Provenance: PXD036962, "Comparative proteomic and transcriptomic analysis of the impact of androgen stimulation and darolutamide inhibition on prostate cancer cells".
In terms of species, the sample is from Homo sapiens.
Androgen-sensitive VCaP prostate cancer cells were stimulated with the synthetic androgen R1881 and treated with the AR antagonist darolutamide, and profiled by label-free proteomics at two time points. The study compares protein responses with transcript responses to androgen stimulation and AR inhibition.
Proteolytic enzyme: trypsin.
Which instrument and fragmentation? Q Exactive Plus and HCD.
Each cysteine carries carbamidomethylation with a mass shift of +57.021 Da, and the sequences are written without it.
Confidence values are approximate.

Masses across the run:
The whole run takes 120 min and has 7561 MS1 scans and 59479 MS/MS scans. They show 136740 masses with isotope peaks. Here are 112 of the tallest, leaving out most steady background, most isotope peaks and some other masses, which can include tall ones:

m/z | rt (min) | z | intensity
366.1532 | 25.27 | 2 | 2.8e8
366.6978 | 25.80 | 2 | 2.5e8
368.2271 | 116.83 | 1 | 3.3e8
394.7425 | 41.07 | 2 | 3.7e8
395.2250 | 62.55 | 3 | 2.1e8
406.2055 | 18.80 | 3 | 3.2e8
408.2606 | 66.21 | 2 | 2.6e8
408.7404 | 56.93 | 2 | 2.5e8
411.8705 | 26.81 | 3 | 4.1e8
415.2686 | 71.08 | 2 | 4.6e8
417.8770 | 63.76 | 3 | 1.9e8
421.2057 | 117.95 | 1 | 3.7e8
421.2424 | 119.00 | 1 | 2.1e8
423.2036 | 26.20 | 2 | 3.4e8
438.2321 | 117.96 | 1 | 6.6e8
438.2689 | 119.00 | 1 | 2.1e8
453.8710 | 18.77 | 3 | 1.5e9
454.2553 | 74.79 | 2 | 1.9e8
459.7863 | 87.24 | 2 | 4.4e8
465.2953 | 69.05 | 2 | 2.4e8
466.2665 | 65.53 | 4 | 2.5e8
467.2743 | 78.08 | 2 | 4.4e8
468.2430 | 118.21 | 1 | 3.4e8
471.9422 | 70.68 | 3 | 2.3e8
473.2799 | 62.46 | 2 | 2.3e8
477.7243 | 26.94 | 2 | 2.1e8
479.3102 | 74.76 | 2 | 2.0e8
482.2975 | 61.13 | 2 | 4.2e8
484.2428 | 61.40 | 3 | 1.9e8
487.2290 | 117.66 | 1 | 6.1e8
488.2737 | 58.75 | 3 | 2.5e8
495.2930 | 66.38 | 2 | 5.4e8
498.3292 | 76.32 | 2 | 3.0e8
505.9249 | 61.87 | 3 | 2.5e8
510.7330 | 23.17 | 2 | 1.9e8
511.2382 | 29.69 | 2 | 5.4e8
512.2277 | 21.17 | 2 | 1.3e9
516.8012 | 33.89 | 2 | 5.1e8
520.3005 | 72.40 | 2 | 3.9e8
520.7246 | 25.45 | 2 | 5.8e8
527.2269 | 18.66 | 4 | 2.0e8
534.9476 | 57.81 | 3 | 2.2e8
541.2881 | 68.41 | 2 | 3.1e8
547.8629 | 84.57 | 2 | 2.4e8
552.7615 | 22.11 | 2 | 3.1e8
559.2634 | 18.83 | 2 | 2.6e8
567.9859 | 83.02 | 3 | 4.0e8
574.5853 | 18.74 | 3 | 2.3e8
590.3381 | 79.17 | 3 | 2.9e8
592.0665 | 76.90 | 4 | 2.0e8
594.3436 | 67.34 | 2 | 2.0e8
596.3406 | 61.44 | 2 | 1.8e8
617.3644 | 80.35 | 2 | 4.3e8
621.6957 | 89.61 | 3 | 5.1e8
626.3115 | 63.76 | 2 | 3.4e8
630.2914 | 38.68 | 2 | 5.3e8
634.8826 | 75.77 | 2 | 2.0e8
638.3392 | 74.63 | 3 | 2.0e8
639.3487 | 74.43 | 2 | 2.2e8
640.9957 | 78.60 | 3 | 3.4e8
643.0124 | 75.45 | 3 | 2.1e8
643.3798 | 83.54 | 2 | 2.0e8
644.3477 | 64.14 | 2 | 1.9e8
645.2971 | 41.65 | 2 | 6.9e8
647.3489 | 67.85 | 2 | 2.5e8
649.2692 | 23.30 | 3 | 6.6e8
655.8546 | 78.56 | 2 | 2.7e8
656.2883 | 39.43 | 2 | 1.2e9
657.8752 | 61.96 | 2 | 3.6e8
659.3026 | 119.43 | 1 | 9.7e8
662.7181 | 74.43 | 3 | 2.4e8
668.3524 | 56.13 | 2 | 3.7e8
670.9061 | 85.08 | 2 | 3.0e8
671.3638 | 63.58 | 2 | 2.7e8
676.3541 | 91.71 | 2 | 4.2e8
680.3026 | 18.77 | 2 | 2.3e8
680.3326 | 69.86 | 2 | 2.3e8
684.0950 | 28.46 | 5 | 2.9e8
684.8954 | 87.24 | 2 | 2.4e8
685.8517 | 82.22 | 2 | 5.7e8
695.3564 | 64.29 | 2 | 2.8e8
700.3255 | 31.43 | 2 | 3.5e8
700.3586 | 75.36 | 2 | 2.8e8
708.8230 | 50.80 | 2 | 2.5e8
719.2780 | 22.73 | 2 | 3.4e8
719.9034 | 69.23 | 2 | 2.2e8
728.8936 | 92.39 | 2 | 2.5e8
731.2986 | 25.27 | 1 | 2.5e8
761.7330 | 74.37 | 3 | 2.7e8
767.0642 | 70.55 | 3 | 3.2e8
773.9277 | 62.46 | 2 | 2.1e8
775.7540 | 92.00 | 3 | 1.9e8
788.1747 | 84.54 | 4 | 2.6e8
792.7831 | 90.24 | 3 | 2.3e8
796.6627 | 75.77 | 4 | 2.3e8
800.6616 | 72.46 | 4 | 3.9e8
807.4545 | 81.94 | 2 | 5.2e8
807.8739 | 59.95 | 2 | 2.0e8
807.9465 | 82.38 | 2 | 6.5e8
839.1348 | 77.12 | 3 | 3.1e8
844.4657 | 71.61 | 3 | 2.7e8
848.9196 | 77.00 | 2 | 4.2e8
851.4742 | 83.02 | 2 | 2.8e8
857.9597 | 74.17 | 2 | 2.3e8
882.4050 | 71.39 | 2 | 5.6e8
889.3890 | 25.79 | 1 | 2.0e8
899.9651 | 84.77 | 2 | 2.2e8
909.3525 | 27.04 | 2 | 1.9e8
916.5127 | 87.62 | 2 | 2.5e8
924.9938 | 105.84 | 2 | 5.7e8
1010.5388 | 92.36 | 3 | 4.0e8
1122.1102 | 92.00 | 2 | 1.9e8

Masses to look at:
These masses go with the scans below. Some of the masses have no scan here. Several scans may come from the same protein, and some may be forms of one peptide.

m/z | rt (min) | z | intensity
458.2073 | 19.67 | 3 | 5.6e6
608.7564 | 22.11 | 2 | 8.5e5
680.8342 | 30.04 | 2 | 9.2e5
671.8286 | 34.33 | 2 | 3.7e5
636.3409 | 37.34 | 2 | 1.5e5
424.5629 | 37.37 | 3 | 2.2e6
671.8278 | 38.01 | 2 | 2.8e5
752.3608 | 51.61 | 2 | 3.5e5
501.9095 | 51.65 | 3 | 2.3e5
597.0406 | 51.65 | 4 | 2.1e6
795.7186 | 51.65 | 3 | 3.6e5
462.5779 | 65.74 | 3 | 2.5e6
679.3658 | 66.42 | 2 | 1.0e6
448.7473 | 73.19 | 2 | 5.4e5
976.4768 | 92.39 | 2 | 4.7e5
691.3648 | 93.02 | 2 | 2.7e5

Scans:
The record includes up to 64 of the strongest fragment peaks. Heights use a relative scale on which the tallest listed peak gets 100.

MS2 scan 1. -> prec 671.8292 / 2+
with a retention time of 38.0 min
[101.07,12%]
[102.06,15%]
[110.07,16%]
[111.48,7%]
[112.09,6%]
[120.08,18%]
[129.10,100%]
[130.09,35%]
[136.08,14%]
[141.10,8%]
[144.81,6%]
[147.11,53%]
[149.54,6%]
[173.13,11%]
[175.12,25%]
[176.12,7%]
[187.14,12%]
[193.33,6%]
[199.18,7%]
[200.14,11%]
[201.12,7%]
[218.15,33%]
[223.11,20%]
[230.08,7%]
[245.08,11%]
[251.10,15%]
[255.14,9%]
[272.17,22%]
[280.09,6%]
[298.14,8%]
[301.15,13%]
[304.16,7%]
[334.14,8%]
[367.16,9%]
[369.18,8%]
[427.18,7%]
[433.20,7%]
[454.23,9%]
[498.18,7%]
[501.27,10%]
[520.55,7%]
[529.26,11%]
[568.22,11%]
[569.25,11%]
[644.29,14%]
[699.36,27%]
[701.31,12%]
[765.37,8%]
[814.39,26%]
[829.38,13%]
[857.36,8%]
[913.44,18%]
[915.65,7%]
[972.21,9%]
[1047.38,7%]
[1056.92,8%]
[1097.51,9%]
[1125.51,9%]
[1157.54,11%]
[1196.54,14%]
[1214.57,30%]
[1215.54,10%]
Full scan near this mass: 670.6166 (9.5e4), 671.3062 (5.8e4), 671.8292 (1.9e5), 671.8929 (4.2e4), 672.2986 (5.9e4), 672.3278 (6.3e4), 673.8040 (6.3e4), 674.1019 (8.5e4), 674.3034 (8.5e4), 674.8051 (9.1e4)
Peptide: KGDEVDGVD[Dehydrated]EVAK (0.70); KGDEVDGVDE[Dehydrated]VAK (0.15)
The doubt is over which residue is modified.
Source protein: Poly [ADP-ribose] polymerase 1 (PARP1, P09874)
Fragment matches, taking the likeliest candidate: 147.11: y1, 218.15: y2, 699.36: y7, 814.39: y8, 1157.54: y11, 1214.57: y12, 301.15: b3, 529.26: b5, 644.29: b6, 701.31: b7, 1125.51: b11, 1196.54: b12, 129.10: y1-H2O, 130.09: y1-NH3, 200.14: y2-H2O, 201.12: y2-NH3, 501.27: a5, 1097.51: a11, 102.06: E immonium

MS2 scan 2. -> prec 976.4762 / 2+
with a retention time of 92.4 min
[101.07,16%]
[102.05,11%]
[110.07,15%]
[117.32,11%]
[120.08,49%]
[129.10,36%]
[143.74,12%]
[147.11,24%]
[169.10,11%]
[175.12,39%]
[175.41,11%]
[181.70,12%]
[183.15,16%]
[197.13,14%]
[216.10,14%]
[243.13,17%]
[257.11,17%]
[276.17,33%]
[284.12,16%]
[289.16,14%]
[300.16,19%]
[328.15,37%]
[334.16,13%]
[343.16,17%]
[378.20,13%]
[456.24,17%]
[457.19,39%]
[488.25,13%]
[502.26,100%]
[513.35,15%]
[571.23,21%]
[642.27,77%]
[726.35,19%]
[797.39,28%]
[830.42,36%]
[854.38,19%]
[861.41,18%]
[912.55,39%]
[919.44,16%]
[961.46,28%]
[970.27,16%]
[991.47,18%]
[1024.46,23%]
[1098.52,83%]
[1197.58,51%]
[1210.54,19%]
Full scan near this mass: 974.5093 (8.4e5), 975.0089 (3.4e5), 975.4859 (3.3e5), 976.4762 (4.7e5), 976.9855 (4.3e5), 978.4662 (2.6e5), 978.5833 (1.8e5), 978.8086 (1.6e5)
Peptide: [Formyl]-LDAENAIVHMGGQWLGGR (0.90)
Source protein: Nucleolysin TIAR (TIAL1, Q01085)
Fragment matches: 175.12: y1, 289.16: y3, 830.42: y8, 961.46: y9, 1098.52: y10, 1197.58: y11, 257.11: b2, 328.15: b3, 457.19: b4, 571.23: b5, 642.27: b6, 991.47: b9, 300.16: a3, 101.07: Q immonium, 102.05: E immonium, 110.07: H immonium

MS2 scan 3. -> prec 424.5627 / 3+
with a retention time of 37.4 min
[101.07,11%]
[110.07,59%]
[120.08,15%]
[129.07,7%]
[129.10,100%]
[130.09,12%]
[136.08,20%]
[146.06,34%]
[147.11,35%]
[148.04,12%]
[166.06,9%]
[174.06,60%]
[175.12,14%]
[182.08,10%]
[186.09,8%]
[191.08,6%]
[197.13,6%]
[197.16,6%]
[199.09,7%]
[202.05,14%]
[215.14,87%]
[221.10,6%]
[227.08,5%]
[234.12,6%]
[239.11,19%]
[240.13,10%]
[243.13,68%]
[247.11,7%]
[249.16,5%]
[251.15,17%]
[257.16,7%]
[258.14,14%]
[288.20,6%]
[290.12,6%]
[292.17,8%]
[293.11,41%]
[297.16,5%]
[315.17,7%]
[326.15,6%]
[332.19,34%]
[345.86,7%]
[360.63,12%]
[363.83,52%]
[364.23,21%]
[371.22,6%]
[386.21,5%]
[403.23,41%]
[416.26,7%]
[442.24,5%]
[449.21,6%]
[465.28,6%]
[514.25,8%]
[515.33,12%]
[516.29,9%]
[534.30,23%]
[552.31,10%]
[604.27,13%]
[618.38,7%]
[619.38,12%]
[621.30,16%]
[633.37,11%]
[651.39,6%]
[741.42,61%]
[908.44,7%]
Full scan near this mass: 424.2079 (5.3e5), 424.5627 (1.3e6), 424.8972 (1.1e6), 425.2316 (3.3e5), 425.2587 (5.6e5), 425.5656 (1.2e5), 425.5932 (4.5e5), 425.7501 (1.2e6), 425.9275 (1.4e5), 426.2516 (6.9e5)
Peptide: IIHTSVW[Dioxidation]AGQK (0.90)
Source protein: Pre-mRNA-processing-splicing factor 8 (PRPF8, Q6P2Q9)
Fragment matches: 147.11: y1, 332.19: y3, 403.23: y4, 621.30: y5, 908.44: y8, 364.23: b3, 465.28: b4, 552.31: b5, 651.39: b6, 129.10: y1-H2O, 130.09: y1-NH3, 257.16: y2-H2O, 258.14: y2-NH3, 315.17: y3-NH3, 386.21: y4-NH3, 604.27: y5-NH3, 514.25: y9-H2O^2+, 534.30: b5-H2O, 633.37: b6-H2O, 326.15: HTS internal, 101.07: Q immonium, 110.07: H immonium

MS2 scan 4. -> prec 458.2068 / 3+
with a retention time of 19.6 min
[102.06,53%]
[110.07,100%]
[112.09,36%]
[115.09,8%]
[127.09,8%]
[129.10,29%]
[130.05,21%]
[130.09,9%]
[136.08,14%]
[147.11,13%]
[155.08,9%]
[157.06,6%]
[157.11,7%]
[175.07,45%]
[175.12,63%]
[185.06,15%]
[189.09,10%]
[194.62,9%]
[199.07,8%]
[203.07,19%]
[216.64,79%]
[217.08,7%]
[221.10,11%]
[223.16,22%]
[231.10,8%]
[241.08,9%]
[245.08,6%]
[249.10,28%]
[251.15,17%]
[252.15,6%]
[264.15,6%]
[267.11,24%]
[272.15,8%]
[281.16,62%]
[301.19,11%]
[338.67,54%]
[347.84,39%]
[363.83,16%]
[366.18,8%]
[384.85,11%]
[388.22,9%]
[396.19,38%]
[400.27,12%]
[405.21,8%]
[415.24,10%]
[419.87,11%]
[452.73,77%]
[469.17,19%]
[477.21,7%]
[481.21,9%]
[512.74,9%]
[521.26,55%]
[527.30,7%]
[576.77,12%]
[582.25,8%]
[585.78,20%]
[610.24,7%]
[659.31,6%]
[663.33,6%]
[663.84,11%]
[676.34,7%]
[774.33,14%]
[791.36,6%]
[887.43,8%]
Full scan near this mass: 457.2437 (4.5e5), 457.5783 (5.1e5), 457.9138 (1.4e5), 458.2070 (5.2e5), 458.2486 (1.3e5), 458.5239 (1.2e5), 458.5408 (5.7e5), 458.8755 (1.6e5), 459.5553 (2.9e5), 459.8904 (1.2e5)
Peptide: DSEHIDDETRR (0.99)
Source protein: Epiplakin (EPPK1, P58107)
Fragment matches: 175.12: y1, 216.64: y3^2+, 281.16: y4^2+, 676.34: y5, 338.67: y5^2+, 791.36: y6, 396.19: y6^2+, 452.73: y7^2+, 521.26: y8^2+, 347.84: y8^3+, 585.78: y9^2+, 419.87: y10^3+, 203.07: b2, 469.17: b4, 582.25: b5, 157.11: y1-H2O, 415.24: y3-NH3, 272.15: y4-H2O^2+, 659.31: y5-NH3, 774.33: y6-NH3, 887.43: y7-NH3, 512.74: y8-NH3^2+, 576.77: y9-H2O^2+, 185.06: b2-H2O, 175.07: a2, 189.09: SE-CO internal, 199.07: SE-H2O internal, 217.08: SE internal, 223.16: HI-CO internal, 231.10: ET internal, 245.08: DE internal, 249.10: EH-H2O internal, 251.15: HI internal, 267.11: EH internal, 366.18: HID internal, 481.21: HIDD internal, 102.06: E immonium, 110.07: H immonium, 112.09: R-NH3 immonium

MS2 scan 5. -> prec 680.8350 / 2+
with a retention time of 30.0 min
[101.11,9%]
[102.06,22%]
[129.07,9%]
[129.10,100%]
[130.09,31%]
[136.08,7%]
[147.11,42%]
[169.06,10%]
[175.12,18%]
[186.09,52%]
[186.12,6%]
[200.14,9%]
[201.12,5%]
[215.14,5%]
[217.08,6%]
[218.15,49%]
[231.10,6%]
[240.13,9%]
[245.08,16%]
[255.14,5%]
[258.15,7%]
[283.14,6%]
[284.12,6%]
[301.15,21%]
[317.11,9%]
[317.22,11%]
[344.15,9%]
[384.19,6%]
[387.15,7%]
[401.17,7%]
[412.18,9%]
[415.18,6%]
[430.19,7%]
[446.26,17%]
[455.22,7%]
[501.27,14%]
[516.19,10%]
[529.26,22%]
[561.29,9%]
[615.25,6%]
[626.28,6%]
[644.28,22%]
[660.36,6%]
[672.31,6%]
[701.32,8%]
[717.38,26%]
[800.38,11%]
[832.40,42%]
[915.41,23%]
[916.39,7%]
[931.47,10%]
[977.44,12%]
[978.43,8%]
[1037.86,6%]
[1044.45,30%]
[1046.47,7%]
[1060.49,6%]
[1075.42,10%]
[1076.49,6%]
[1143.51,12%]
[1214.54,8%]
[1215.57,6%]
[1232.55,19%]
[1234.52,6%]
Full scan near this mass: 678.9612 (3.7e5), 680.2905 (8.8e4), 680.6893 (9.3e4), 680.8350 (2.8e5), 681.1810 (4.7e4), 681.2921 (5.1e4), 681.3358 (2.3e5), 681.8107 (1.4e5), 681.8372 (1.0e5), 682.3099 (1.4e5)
Peptide: KGDEVDGVDEVAK (0.99)
Source protein: Poly [ADP-ribose] polymerase 1 (PARP1, P09874)
Fragment matches: 147.11: y1, 218.15: y2, 317.22: y3, 446.26: y4, 561.29: y5, 660.36: y6, 717.38: y7, 832.40: y8, 931.47: y9, 1232.55: y12, 186.12: b2, 301.15: b3, 430.19: b4, 529.26: b5, 644.28: b6, 701.32: b7, 800.38: b8, 915.41: b9, 1044.45: b10, 1143.51: b11, 1214.54: b12, 129.10: y1-H2O, 130.09: y1-NH3, 200.14: y2-H2O, 201.12: y2-NH3, 283.14: b3-H2O, 284.12: b3-NH3, 412.18: b4-H2O, 626.28: b6-H2O, 101.11: a1, 501.27: a5, 217.08: DE-CO internal, 245.08: DE internal, 344.15: DEV internal, 387.15: DGVD internal, 415.18: DEVA internal, 102.06: E immonium

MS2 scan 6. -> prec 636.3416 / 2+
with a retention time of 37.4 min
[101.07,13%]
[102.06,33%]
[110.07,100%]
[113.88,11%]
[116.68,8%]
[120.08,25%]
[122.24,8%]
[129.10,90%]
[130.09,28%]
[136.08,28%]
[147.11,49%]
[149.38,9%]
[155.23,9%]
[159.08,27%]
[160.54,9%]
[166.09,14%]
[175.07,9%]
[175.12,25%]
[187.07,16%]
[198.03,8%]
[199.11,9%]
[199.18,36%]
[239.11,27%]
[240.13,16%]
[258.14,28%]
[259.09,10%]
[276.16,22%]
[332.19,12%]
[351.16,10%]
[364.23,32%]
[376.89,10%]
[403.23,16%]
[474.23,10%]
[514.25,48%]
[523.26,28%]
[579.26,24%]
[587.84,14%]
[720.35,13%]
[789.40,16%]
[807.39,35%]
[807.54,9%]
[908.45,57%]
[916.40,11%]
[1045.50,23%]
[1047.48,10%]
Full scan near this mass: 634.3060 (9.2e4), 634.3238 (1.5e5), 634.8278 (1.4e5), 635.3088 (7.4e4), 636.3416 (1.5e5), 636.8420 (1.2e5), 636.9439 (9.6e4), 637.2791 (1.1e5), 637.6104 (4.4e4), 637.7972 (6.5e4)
Same neutral mass as scan 3, at another charge and at about the same time. The peaks in common include that scan's b3, y1, y3, y4 and y8.
Peptide: IIHTSVW[Dioxidation]AGQK (0.85)
Source protein: Pre-mRNA-processing-splicing factor 8 (PRPF8, Q6P2Q9)
Fragment matches: 147.11: y1, 332.19: y3, 403.23: y4, 807.39: y7, 908.45: y8, 1045.50: y9, 523.26: y9^2+, 364.23: b3, 129.10: y1-H2O, 130.09: y1-NH3, 258.14: y2-NH3, 514.25: y9-H2O^2+, 199.18: a2, 239.11: HT internal, 101.07: Q immonium, 110.07: H immonium

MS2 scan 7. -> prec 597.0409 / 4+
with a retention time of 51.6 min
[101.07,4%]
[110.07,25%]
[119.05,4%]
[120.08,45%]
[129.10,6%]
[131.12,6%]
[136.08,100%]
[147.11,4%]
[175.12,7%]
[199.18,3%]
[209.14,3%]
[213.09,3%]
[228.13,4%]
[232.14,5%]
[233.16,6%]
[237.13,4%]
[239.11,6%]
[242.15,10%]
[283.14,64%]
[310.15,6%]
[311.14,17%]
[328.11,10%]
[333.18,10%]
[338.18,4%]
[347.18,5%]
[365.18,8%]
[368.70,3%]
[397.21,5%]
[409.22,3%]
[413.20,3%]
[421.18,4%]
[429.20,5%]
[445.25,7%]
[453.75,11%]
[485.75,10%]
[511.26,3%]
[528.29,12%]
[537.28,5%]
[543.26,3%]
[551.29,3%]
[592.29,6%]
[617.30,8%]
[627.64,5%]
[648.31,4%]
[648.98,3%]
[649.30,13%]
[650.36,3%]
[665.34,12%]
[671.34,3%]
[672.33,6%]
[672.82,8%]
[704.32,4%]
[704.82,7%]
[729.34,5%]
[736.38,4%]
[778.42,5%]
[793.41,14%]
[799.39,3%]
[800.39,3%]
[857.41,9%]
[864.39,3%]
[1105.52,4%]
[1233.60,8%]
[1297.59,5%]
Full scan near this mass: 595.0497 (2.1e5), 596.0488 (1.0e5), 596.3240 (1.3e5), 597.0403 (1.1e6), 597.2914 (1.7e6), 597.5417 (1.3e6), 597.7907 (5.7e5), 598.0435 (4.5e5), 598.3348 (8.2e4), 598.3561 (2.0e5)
Peptide: YFLQATHVQPDDIGAHM[Oxidation]NVGR (0.99)
Source protein: Protein O-mannosyl-transferase TMTC3 (TMTC3, Q6ZXV5)
Fragment matches: 175.12: y1, 232.14: y2, 445.25: y4, 592.29: y5, 729.34: y6, 365.18: y6^2+, 800.39: y7, 857.41: y8, 429.20: y8^2+, 485.75: y9^2+, 543.26: y10^2+, 1297.59: y12, 649.30: y12^2+, 311.14: b2, 528.29: y5-CH4SO, 665.34: y6-CH4SO, 333.18: y6-CH4SO^2+, 736.38: y7-CH4SO, 793.41: y8-CH4SO, 397.21: y8-CH4SO^2+, 453.75: y9-CH4SO^2+, 1233.60: y12-CH4SO, 617.30: y12-CH4SO^2+, 704.32: y13-H2O^2+, 704.82: y13-NH3^2+, 283.14: a2, 209.14: HV-CO internal, 213.09: PD internal, 228.13: VQ internal, 237.13: HV internal, 239.11: TH internal, 242.15: LQ internal, 310.15: ATH internal, 328.11: PDD internal, 338.18: THV internal, 409.22: ATHV internal, 101.07: Q immonium, 110.07: H immonium, 120.08: F immonium, 136.08: Y immonium

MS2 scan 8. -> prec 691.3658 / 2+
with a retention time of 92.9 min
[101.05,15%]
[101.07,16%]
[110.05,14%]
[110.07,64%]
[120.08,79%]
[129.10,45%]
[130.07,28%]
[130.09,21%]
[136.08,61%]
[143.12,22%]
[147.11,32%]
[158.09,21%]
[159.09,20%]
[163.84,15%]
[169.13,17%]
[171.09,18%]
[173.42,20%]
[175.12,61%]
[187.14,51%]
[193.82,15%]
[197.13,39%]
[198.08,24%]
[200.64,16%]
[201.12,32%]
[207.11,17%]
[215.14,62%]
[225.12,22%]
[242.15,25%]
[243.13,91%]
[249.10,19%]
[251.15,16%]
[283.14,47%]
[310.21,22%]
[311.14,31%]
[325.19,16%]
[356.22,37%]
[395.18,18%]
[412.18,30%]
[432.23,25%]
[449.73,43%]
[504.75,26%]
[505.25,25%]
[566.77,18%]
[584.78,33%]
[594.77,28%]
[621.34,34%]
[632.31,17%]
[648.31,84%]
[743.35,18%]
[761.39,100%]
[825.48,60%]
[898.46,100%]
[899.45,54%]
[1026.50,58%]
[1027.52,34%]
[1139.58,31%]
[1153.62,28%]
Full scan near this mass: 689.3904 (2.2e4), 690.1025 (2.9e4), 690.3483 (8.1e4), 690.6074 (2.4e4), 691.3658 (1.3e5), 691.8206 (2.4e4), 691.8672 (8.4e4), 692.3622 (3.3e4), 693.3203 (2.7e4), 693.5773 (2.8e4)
Peptide: [Formyl]-TILQHLSEAWR (0.90)
Source protein: Pre-mRNA-processing-splicing factor 8 (PRPF8, Q6P2Q9)
Fragment matches: 175.12: y1, 432.23: y3, 648.31: y5, 761.39: y6, 898.46: y7, 449.73: y7^2+, 1026.50: y8, 1139.58: y9, 243.13: b2, 356.22: b3, 621.34: b5, 158.09: y1-NH3, 504.75: y8-H2O^2+, 505.25: y8-NH3^2+, 225.12: b2-H2O, 215.14: a2, 201.12: LS internal, 242.15: LQ internal, 251.15: HL internal, 101.07: Q immonium, 110.07: H immonium, 159.09: W immonium

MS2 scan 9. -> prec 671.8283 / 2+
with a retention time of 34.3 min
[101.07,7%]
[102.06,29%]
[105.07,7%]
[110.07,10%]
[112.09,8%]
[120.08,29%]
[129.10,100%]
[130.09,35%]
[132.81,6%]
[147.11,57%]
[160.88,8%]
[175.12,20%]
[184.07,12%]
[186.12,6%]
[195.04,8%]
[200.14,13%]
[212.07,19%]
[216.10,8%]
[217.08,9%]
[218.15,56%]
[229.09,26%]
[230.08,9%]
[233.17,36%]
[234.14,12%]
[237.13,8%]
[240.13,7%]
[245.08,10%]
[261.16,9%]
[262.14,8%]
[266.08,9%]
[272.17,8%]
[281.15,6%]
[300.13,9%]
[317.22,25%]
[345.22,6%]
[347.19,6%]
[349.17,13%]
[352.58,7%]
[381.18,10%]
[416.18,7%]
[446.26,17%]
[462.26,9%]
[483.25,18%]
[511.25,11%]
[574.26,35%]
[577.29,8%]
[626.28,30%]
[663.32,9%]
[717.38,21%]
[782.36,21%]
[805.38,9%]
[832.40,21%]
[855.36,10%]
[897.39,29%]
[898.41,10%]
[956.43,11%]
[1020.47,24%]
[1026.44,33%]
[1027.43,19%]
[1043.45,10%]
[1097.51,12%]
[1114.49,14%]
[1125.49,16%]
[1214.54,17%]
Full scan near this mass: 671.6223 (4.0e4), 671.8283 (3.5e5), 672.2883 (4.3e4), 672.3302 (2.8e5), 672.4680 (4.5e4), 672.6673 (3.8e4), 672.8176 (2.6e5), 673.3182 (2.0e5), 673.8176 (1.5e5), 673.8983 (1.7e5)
Compared with scan 5, the neutral mass is about 18.01 Da lighter. Shared peaks include scan 5's b2, y1, y2, y3, y4, y7 and y8. Moved by the same mass: scan 5's b5 to 511.25, b6 to 626.28, b8 to 782.36, b9 to 897.39, b10 to 1026.44.
Peptide: KGD[Dehydrated]EVDGVDEVAK (0.65); KGDE[Dehydrated]VDGVDEVAK (0.20)
The doubt is over which residue is modified.
Source protein: Poly [ADP-ribose] polymerase 1 (PARP1, P09874)
Fragment matches, taking the likeliest candidate: 147.11: y1, 218.15: y2, 317.22: y3, 446.26: y4, 717.38: y7, 832.40: y8, 1214.54: y12, 186.12: b2, 511.25: b5, 626.28: b6, 782.36: b8, 897.39: b9, 1026.44: b10, 1125.49: b11, 129.10: y1-H2O, 130.09: y1-NH3, 200.14: y2-H2O, 483.25: a5, 1097.51: a11, 663.32: p-NH3^2+, 102.06: E immonium

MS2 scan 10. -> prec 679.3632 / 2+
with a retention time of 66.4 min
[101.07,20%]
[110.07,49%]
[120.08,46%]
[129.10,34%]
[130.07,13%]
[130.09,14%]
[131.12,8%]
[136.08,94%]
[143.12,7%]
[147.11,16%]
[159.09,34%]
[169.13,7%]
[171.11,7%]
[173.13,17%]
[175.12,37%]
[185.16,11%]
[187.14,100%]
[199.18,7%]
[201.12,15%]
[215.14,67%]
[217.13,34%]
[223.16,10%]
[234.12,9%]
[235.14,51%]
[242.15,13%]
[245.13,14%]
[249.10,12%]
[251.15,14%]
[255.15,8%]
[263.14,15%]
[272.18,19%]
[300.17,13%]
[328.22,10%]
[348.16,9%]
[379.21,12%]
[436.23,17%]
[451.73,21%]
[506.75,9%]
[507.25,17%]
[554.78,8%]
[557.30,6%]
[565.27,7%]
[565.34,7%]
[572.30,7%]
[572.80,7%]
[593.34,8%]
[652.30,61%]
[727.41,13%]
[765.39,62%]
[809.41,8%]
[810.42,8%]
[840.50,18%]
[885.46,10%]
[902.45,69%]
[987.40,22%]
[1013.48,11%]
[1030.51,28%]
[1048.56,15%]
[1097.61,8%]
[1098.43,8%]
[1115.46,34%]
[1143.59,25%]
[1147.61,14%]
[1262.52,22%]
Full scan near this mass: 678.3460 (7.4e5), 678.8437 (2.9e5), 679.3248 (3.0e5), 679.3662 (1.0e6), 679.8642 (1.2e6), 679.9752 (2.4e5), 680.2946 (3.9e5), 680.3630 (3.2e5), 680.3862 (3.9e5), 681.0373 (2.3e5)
Peptide: TILQHLSEAW[Trp->Kynurenin]R (0.90)
Source protein: Pre-mRNA-processing-splicing factor 8 (PRPF8, Q6P2Q9)
Fragment matches: 175.12: y1, 436.23: y3, 565.27: y4, 652.30: y5, 765.39: y6, 902.45: y7, 451.73: y7^2+, 1030.51: y8, 1143.59: y9, 572.30: y9^2+, 215.14: b2, 328.22: b3, 593.34: b5, 348.16: y2-NH3, 1013.48: y8-NH3, 506.75: y8-H2O^2+, 187.14: a2, 565.34: a5, 173.13: LS-CO internal, 201.12: LS internal, 223.16: HL-CO internal, 242.15: LQ internal, 251.15: HL internal, 379.21: LQH internal, 101.07: Q immonium, 110.07: H immonium, 159.09: W immonium, 572.80: y9^2+ iso1

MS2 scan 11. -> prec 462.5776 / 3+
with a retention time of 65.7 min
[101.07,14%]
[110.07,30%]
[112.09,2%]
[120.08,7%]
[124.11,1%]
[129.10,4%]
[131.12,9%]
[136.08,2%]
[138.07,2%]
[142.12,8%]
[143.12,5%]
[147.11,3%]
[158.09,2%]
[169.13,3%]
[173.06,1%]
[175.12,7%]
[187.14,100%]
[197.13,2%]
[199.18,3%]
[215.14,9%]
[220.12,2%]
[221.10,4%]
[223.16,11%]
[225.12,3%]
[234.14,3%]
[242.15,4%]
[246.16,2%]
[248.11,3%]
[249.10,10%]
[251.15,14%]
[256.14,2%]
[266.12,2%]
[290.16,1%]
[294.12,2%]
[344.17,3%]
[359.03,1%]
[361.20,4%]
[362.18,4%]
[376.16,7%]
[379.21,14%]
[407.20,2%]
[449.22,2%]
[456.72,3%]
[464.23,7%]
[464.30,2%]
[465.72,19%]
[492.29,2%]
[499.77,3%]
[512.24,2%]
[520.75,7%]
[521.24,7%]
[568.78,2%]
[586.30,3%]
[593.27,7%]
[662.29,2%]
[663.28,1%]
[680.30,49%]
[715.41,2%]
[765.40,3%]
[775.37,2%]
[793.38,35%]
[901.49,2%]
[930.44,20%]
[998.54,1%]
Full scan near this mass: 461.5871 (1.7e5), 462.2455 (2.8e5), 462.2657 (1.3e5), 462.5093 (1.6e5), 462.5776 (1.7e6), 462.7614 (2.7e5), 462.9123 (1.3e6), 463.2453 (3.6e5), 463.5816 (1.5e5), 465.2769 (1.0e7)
Relative to scan 10, this peptide measures about 28.00 Da heavier. Recurring here: that scan's b2 and y1. Shifted by that mass: that scan's y3 to 464.23, y4 to 593.27, y5 to 680.30, y6 to 793.38, y7 to 930.44.
Peptide: TILQHLSEAW[Dioxidation]R (0.70)
Source protein: Pre-mRNA-processing-splicing factor 8 (PRPF8, Q6P2Q9), if the peptide is right
Fragment matches: 175.12: y1, 464.23: y3, 593.27: y4, 680.30: y5, 793.38: y6, 930.44: y7, 465.72: y7^2+, 586.30: y9^2+, 215.14: b2, 158.09: y1-NH3, 376.16: y2-NH3, 662.29: y5-H2O, 663.28: y5-NH3, 775.37: y6-H2O, 456.72: y7-H2O^2+, 520.75: y8-H2O^2+, 521.24: y8-NH3^2+, 197.13: b2-H2O, 187.14: a2, 223.16: HL-CO internal, 242.15: LQ internal, 251.15: HL internal, 266.12: QH internal, 379.21: LQH internal, 492.29: ILQH internal, 101.07: Q immonium, 110.07: H immonium, 112.09: R-NH3 immonium

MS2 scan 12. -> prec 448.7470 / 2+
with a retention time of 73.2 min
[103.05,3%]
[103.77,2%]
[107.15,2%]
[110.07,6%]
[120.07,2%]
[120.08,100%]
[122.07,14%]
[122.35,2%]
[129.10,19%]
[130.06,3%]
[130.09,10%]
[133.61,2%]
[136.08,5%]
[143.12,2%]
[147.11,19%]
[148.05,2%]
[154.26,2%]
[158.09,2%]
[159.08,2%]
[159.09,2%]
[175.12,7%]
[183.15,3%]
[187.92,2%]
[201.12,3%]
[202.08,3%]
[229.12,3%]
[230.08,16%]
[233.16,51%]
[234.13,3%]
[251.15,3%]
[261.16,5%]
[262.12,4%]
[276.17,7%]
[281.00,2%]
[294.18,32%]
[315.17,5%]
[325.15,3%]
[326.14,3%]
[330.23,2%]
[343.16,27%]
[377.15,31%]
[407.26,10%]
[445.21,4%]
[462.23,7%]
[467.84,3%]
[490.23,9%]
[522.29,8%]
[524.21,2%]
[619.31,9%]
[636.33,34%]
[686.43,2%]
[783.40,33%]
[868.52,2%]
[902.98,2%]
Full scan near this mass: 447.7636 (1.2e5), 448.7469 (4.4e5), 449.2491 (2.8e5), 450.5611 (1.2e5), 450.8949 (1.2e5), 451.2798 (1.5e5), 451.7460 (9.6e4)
Peptide: LFNDLFK (0.99)
Source protein: Sorting nexin-14 (SNX14, Q9Y5W7)
Fragment matches: 147.11: y1, 294.18: y2, 407.26: y3, 522.29: y4, 636.33: y5, 783.40: y6, 261.16: b2, 490.23: b4, 129.10: y1-H2O, 130.09: y1-NH3, 276.17: y2-H2O, 619.31: y5-NH3, 233.16: a2, 462.23: a4, 201.12: DL-CO internal, 229.12: DL internal, 230.08: ND internal, 234.13: FN-CO internal, 262.12: FN internal, 343.16: NDL internal, 377.15: FND internal, 120.08: F immonium

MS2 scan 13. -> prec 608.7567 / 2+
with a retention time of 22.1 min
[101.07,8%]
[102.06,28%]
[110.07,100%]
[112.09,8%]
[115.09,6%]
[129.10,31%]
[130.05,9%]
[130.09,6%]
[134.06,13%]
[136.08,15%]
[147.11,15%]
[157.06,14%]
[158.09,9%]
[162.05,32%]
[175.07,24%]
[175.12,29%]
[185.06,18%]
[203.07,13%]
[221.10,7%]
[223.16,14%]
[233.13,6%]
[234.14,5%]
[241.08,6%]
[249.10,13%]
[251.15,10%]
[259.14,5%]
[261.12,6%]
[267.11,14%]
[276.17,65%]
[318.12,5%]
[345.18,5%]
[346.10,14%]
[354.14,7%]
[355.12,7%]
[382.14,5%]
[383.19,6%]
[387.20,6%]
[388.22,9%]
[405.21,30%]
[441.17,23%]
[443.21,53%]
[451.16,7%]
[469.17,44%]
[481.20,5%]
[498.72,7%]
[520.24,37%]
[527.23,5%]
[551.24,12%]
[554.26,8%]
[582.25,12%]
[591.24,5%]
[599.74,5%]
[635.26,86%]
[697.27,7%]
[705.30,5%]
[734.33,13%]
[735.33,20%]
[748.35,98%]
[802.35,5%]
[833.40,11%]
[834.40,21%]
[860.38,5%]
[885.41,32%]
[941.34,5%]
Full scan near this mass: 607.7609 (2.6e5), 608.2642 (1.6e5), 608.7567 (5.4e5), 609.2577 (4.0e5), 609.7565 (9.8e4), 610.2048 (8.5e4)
Relative to scan 4, the neutral mass is about 156.10 Da lighter. Shared peaks include that scan's b2, b4, b5 and y1. Shifted by that mass, divided by the ion's charge: scan 4's y5 to 520.24 (y4 here), y6 to 635.26 (y5 here), y8^2+ to 443.21 (y7^2+ here).
Peptide: DSEHIDDETR (0.99)
Source protein: Epiplakin (EPPK1, P58107)
Fragment matches: 175.12: y1, 276.17: y2, 405.21: y3, 520.24: y4, 635.26: y5, 748.35: y6, 885.41: y7, 443.21: y7^2+, 551.24: y9^2+, 203.07: b2, 469.17: b4, 582.25: b5, 697.27: b6, 158.09: y1-NH3, 259.14: y2-NH3, 387.20: y3-H2O, 498.72: y8-H2O^2+, 185.06: b2-H2O, 451.16: b4-H2O, 175.07: a2, 441.17: a4, 554.26: a5, 223.16: HI-CO internal, 249.10: EH-H2O internal, 251.15: HI internal, 267.11: EH internal, 354.14: SEH internal, 481.20: HIDD internal, 102.06: E immonium, 110.07: H immonium, 112.09: R-NH3 immonium

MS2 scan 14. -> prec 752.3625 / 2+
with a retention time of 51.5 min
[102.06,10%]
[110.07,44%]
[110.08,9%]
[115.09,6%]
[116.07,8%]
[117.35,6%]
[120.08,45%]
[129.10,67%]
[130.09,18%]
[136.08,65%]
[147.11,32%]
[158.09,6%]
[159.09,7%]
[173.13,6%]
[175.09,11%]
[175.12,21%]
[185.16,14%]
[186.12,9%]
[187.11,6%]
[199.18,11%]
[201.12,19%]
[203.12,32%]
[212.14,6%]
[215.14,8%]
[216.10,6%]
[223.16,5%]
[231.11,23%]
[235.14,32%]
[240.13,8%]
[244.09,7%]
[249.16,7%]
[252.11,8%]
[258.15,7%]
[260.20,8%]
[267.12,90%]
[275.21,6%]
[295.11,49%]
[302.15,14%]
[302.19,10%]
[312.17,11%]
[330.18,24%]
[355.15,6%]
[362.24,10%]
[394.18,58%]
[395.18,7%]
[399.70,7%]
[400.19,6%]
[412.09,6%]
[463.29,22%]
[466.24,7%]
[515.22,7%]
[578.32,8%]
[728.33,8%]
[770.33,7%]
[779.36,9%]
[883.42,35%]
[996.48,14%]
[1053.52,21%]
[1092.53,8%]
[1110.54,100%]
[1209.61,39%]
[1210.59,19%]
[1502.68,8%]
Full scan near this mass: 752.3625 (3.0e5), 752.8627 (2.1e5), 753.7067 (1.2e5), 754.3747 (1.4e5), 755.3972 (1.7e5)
Peptide: M[Oxidation]FVGGLSW[Dioxidation]DTSKK (0.90)
Source protein: Heterogeneous nuclear ribonucleoprotein A/B (HNRNPAB, Q99729)
Fragment matches: 147.11: y1, 275.21: y2, 362.24: y3, 463.29: y4, 578.32: y5, 883.42: y7, 1053.52: y9, 1110.54: y10, 1209.61: y11, 295.11: b2, 394.18: b3, 129.10: y1-H2O, 130.09: y1-NH3, 779.36: y6-NH3, 1092.53: y10-H2O, 231.11: b2-CH4SO, 330.18: b3-CH4SO, 267.12: a2, 173.13: LS-CO internal, 201.12: LS internal, 240.13: GLS-H2O internal, 258.15: GLS internal, 120.08: F immonium, 159.09: W immonium

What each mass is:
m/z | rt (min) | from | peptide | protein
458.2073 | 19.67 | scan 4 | DSEHIDDETRR | EPPK1
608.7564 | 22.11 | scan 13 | DSEHIDDETR | EPPK1
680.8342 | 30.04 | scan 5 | KGDEVDGVDEVAK | PARP1
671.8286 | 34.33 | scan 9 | KGD[Dehydrated]EVDGVDEVAK (site uncertain) | PARP1
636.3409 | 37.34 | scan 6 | IIHTSVW[Dioxidation]AGQK | PRPF8
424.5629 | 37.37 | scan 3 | IIHTSVW[Dioxidation]AGQK | PRPF8
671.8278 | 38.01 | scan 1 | KGDEVDGVD[Dehydrated]EVAK (site uncertain) | PARP1
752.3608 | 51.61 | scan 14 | M[Oxidation]FVGGLSW[Dioxidation]DTSKK | HNRNPAB
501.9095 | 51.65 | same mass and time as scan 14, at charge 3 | M[Oxidation]FVGGLSW[Dioxidation]DTSKK | HNRNPAB
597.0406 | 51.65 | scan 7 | YFLQATHVQPDDIGAHM[Oxidation]NVGR | TMTC3
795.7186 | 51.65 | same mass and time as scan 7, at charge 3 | YFLQATHVQPDDIGAHM[Oxidation]NVGR | TMTC3
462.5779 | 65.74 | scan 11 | TILQHLSEAW[Dioxidation]R (uncertain) | PRPF8, if the peptide is right
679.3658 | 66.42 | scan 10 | TILQHLSEAW[Trp->Kynurenin]R | PRPF8
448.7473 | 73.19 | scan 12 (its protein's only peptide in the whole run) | LFNDLFK | SNX14 (rests on one peptide)
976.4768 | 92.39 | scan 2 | [Formyl]-LDAENAIVHMGGQWLGGR | TIAL1
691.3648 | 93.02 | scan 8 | [Formyl]-TILQHLSEAWR | PRPF8

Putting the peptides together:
- Scans 3, 6, 8 and 10: 2 peptides of Pre-mRNA-processing-splicing factor 8 (PRPF8, Q6P2Q9). These scans cover residues 708-718 and 1821-1831 of its 2335 residues. Scan 11 may belong here too.
- Scans 4 and 13: 2 peptides of Epiplakin (EPPK1, P58107). These scans cover residues 2091-2101 of its 5088 residues.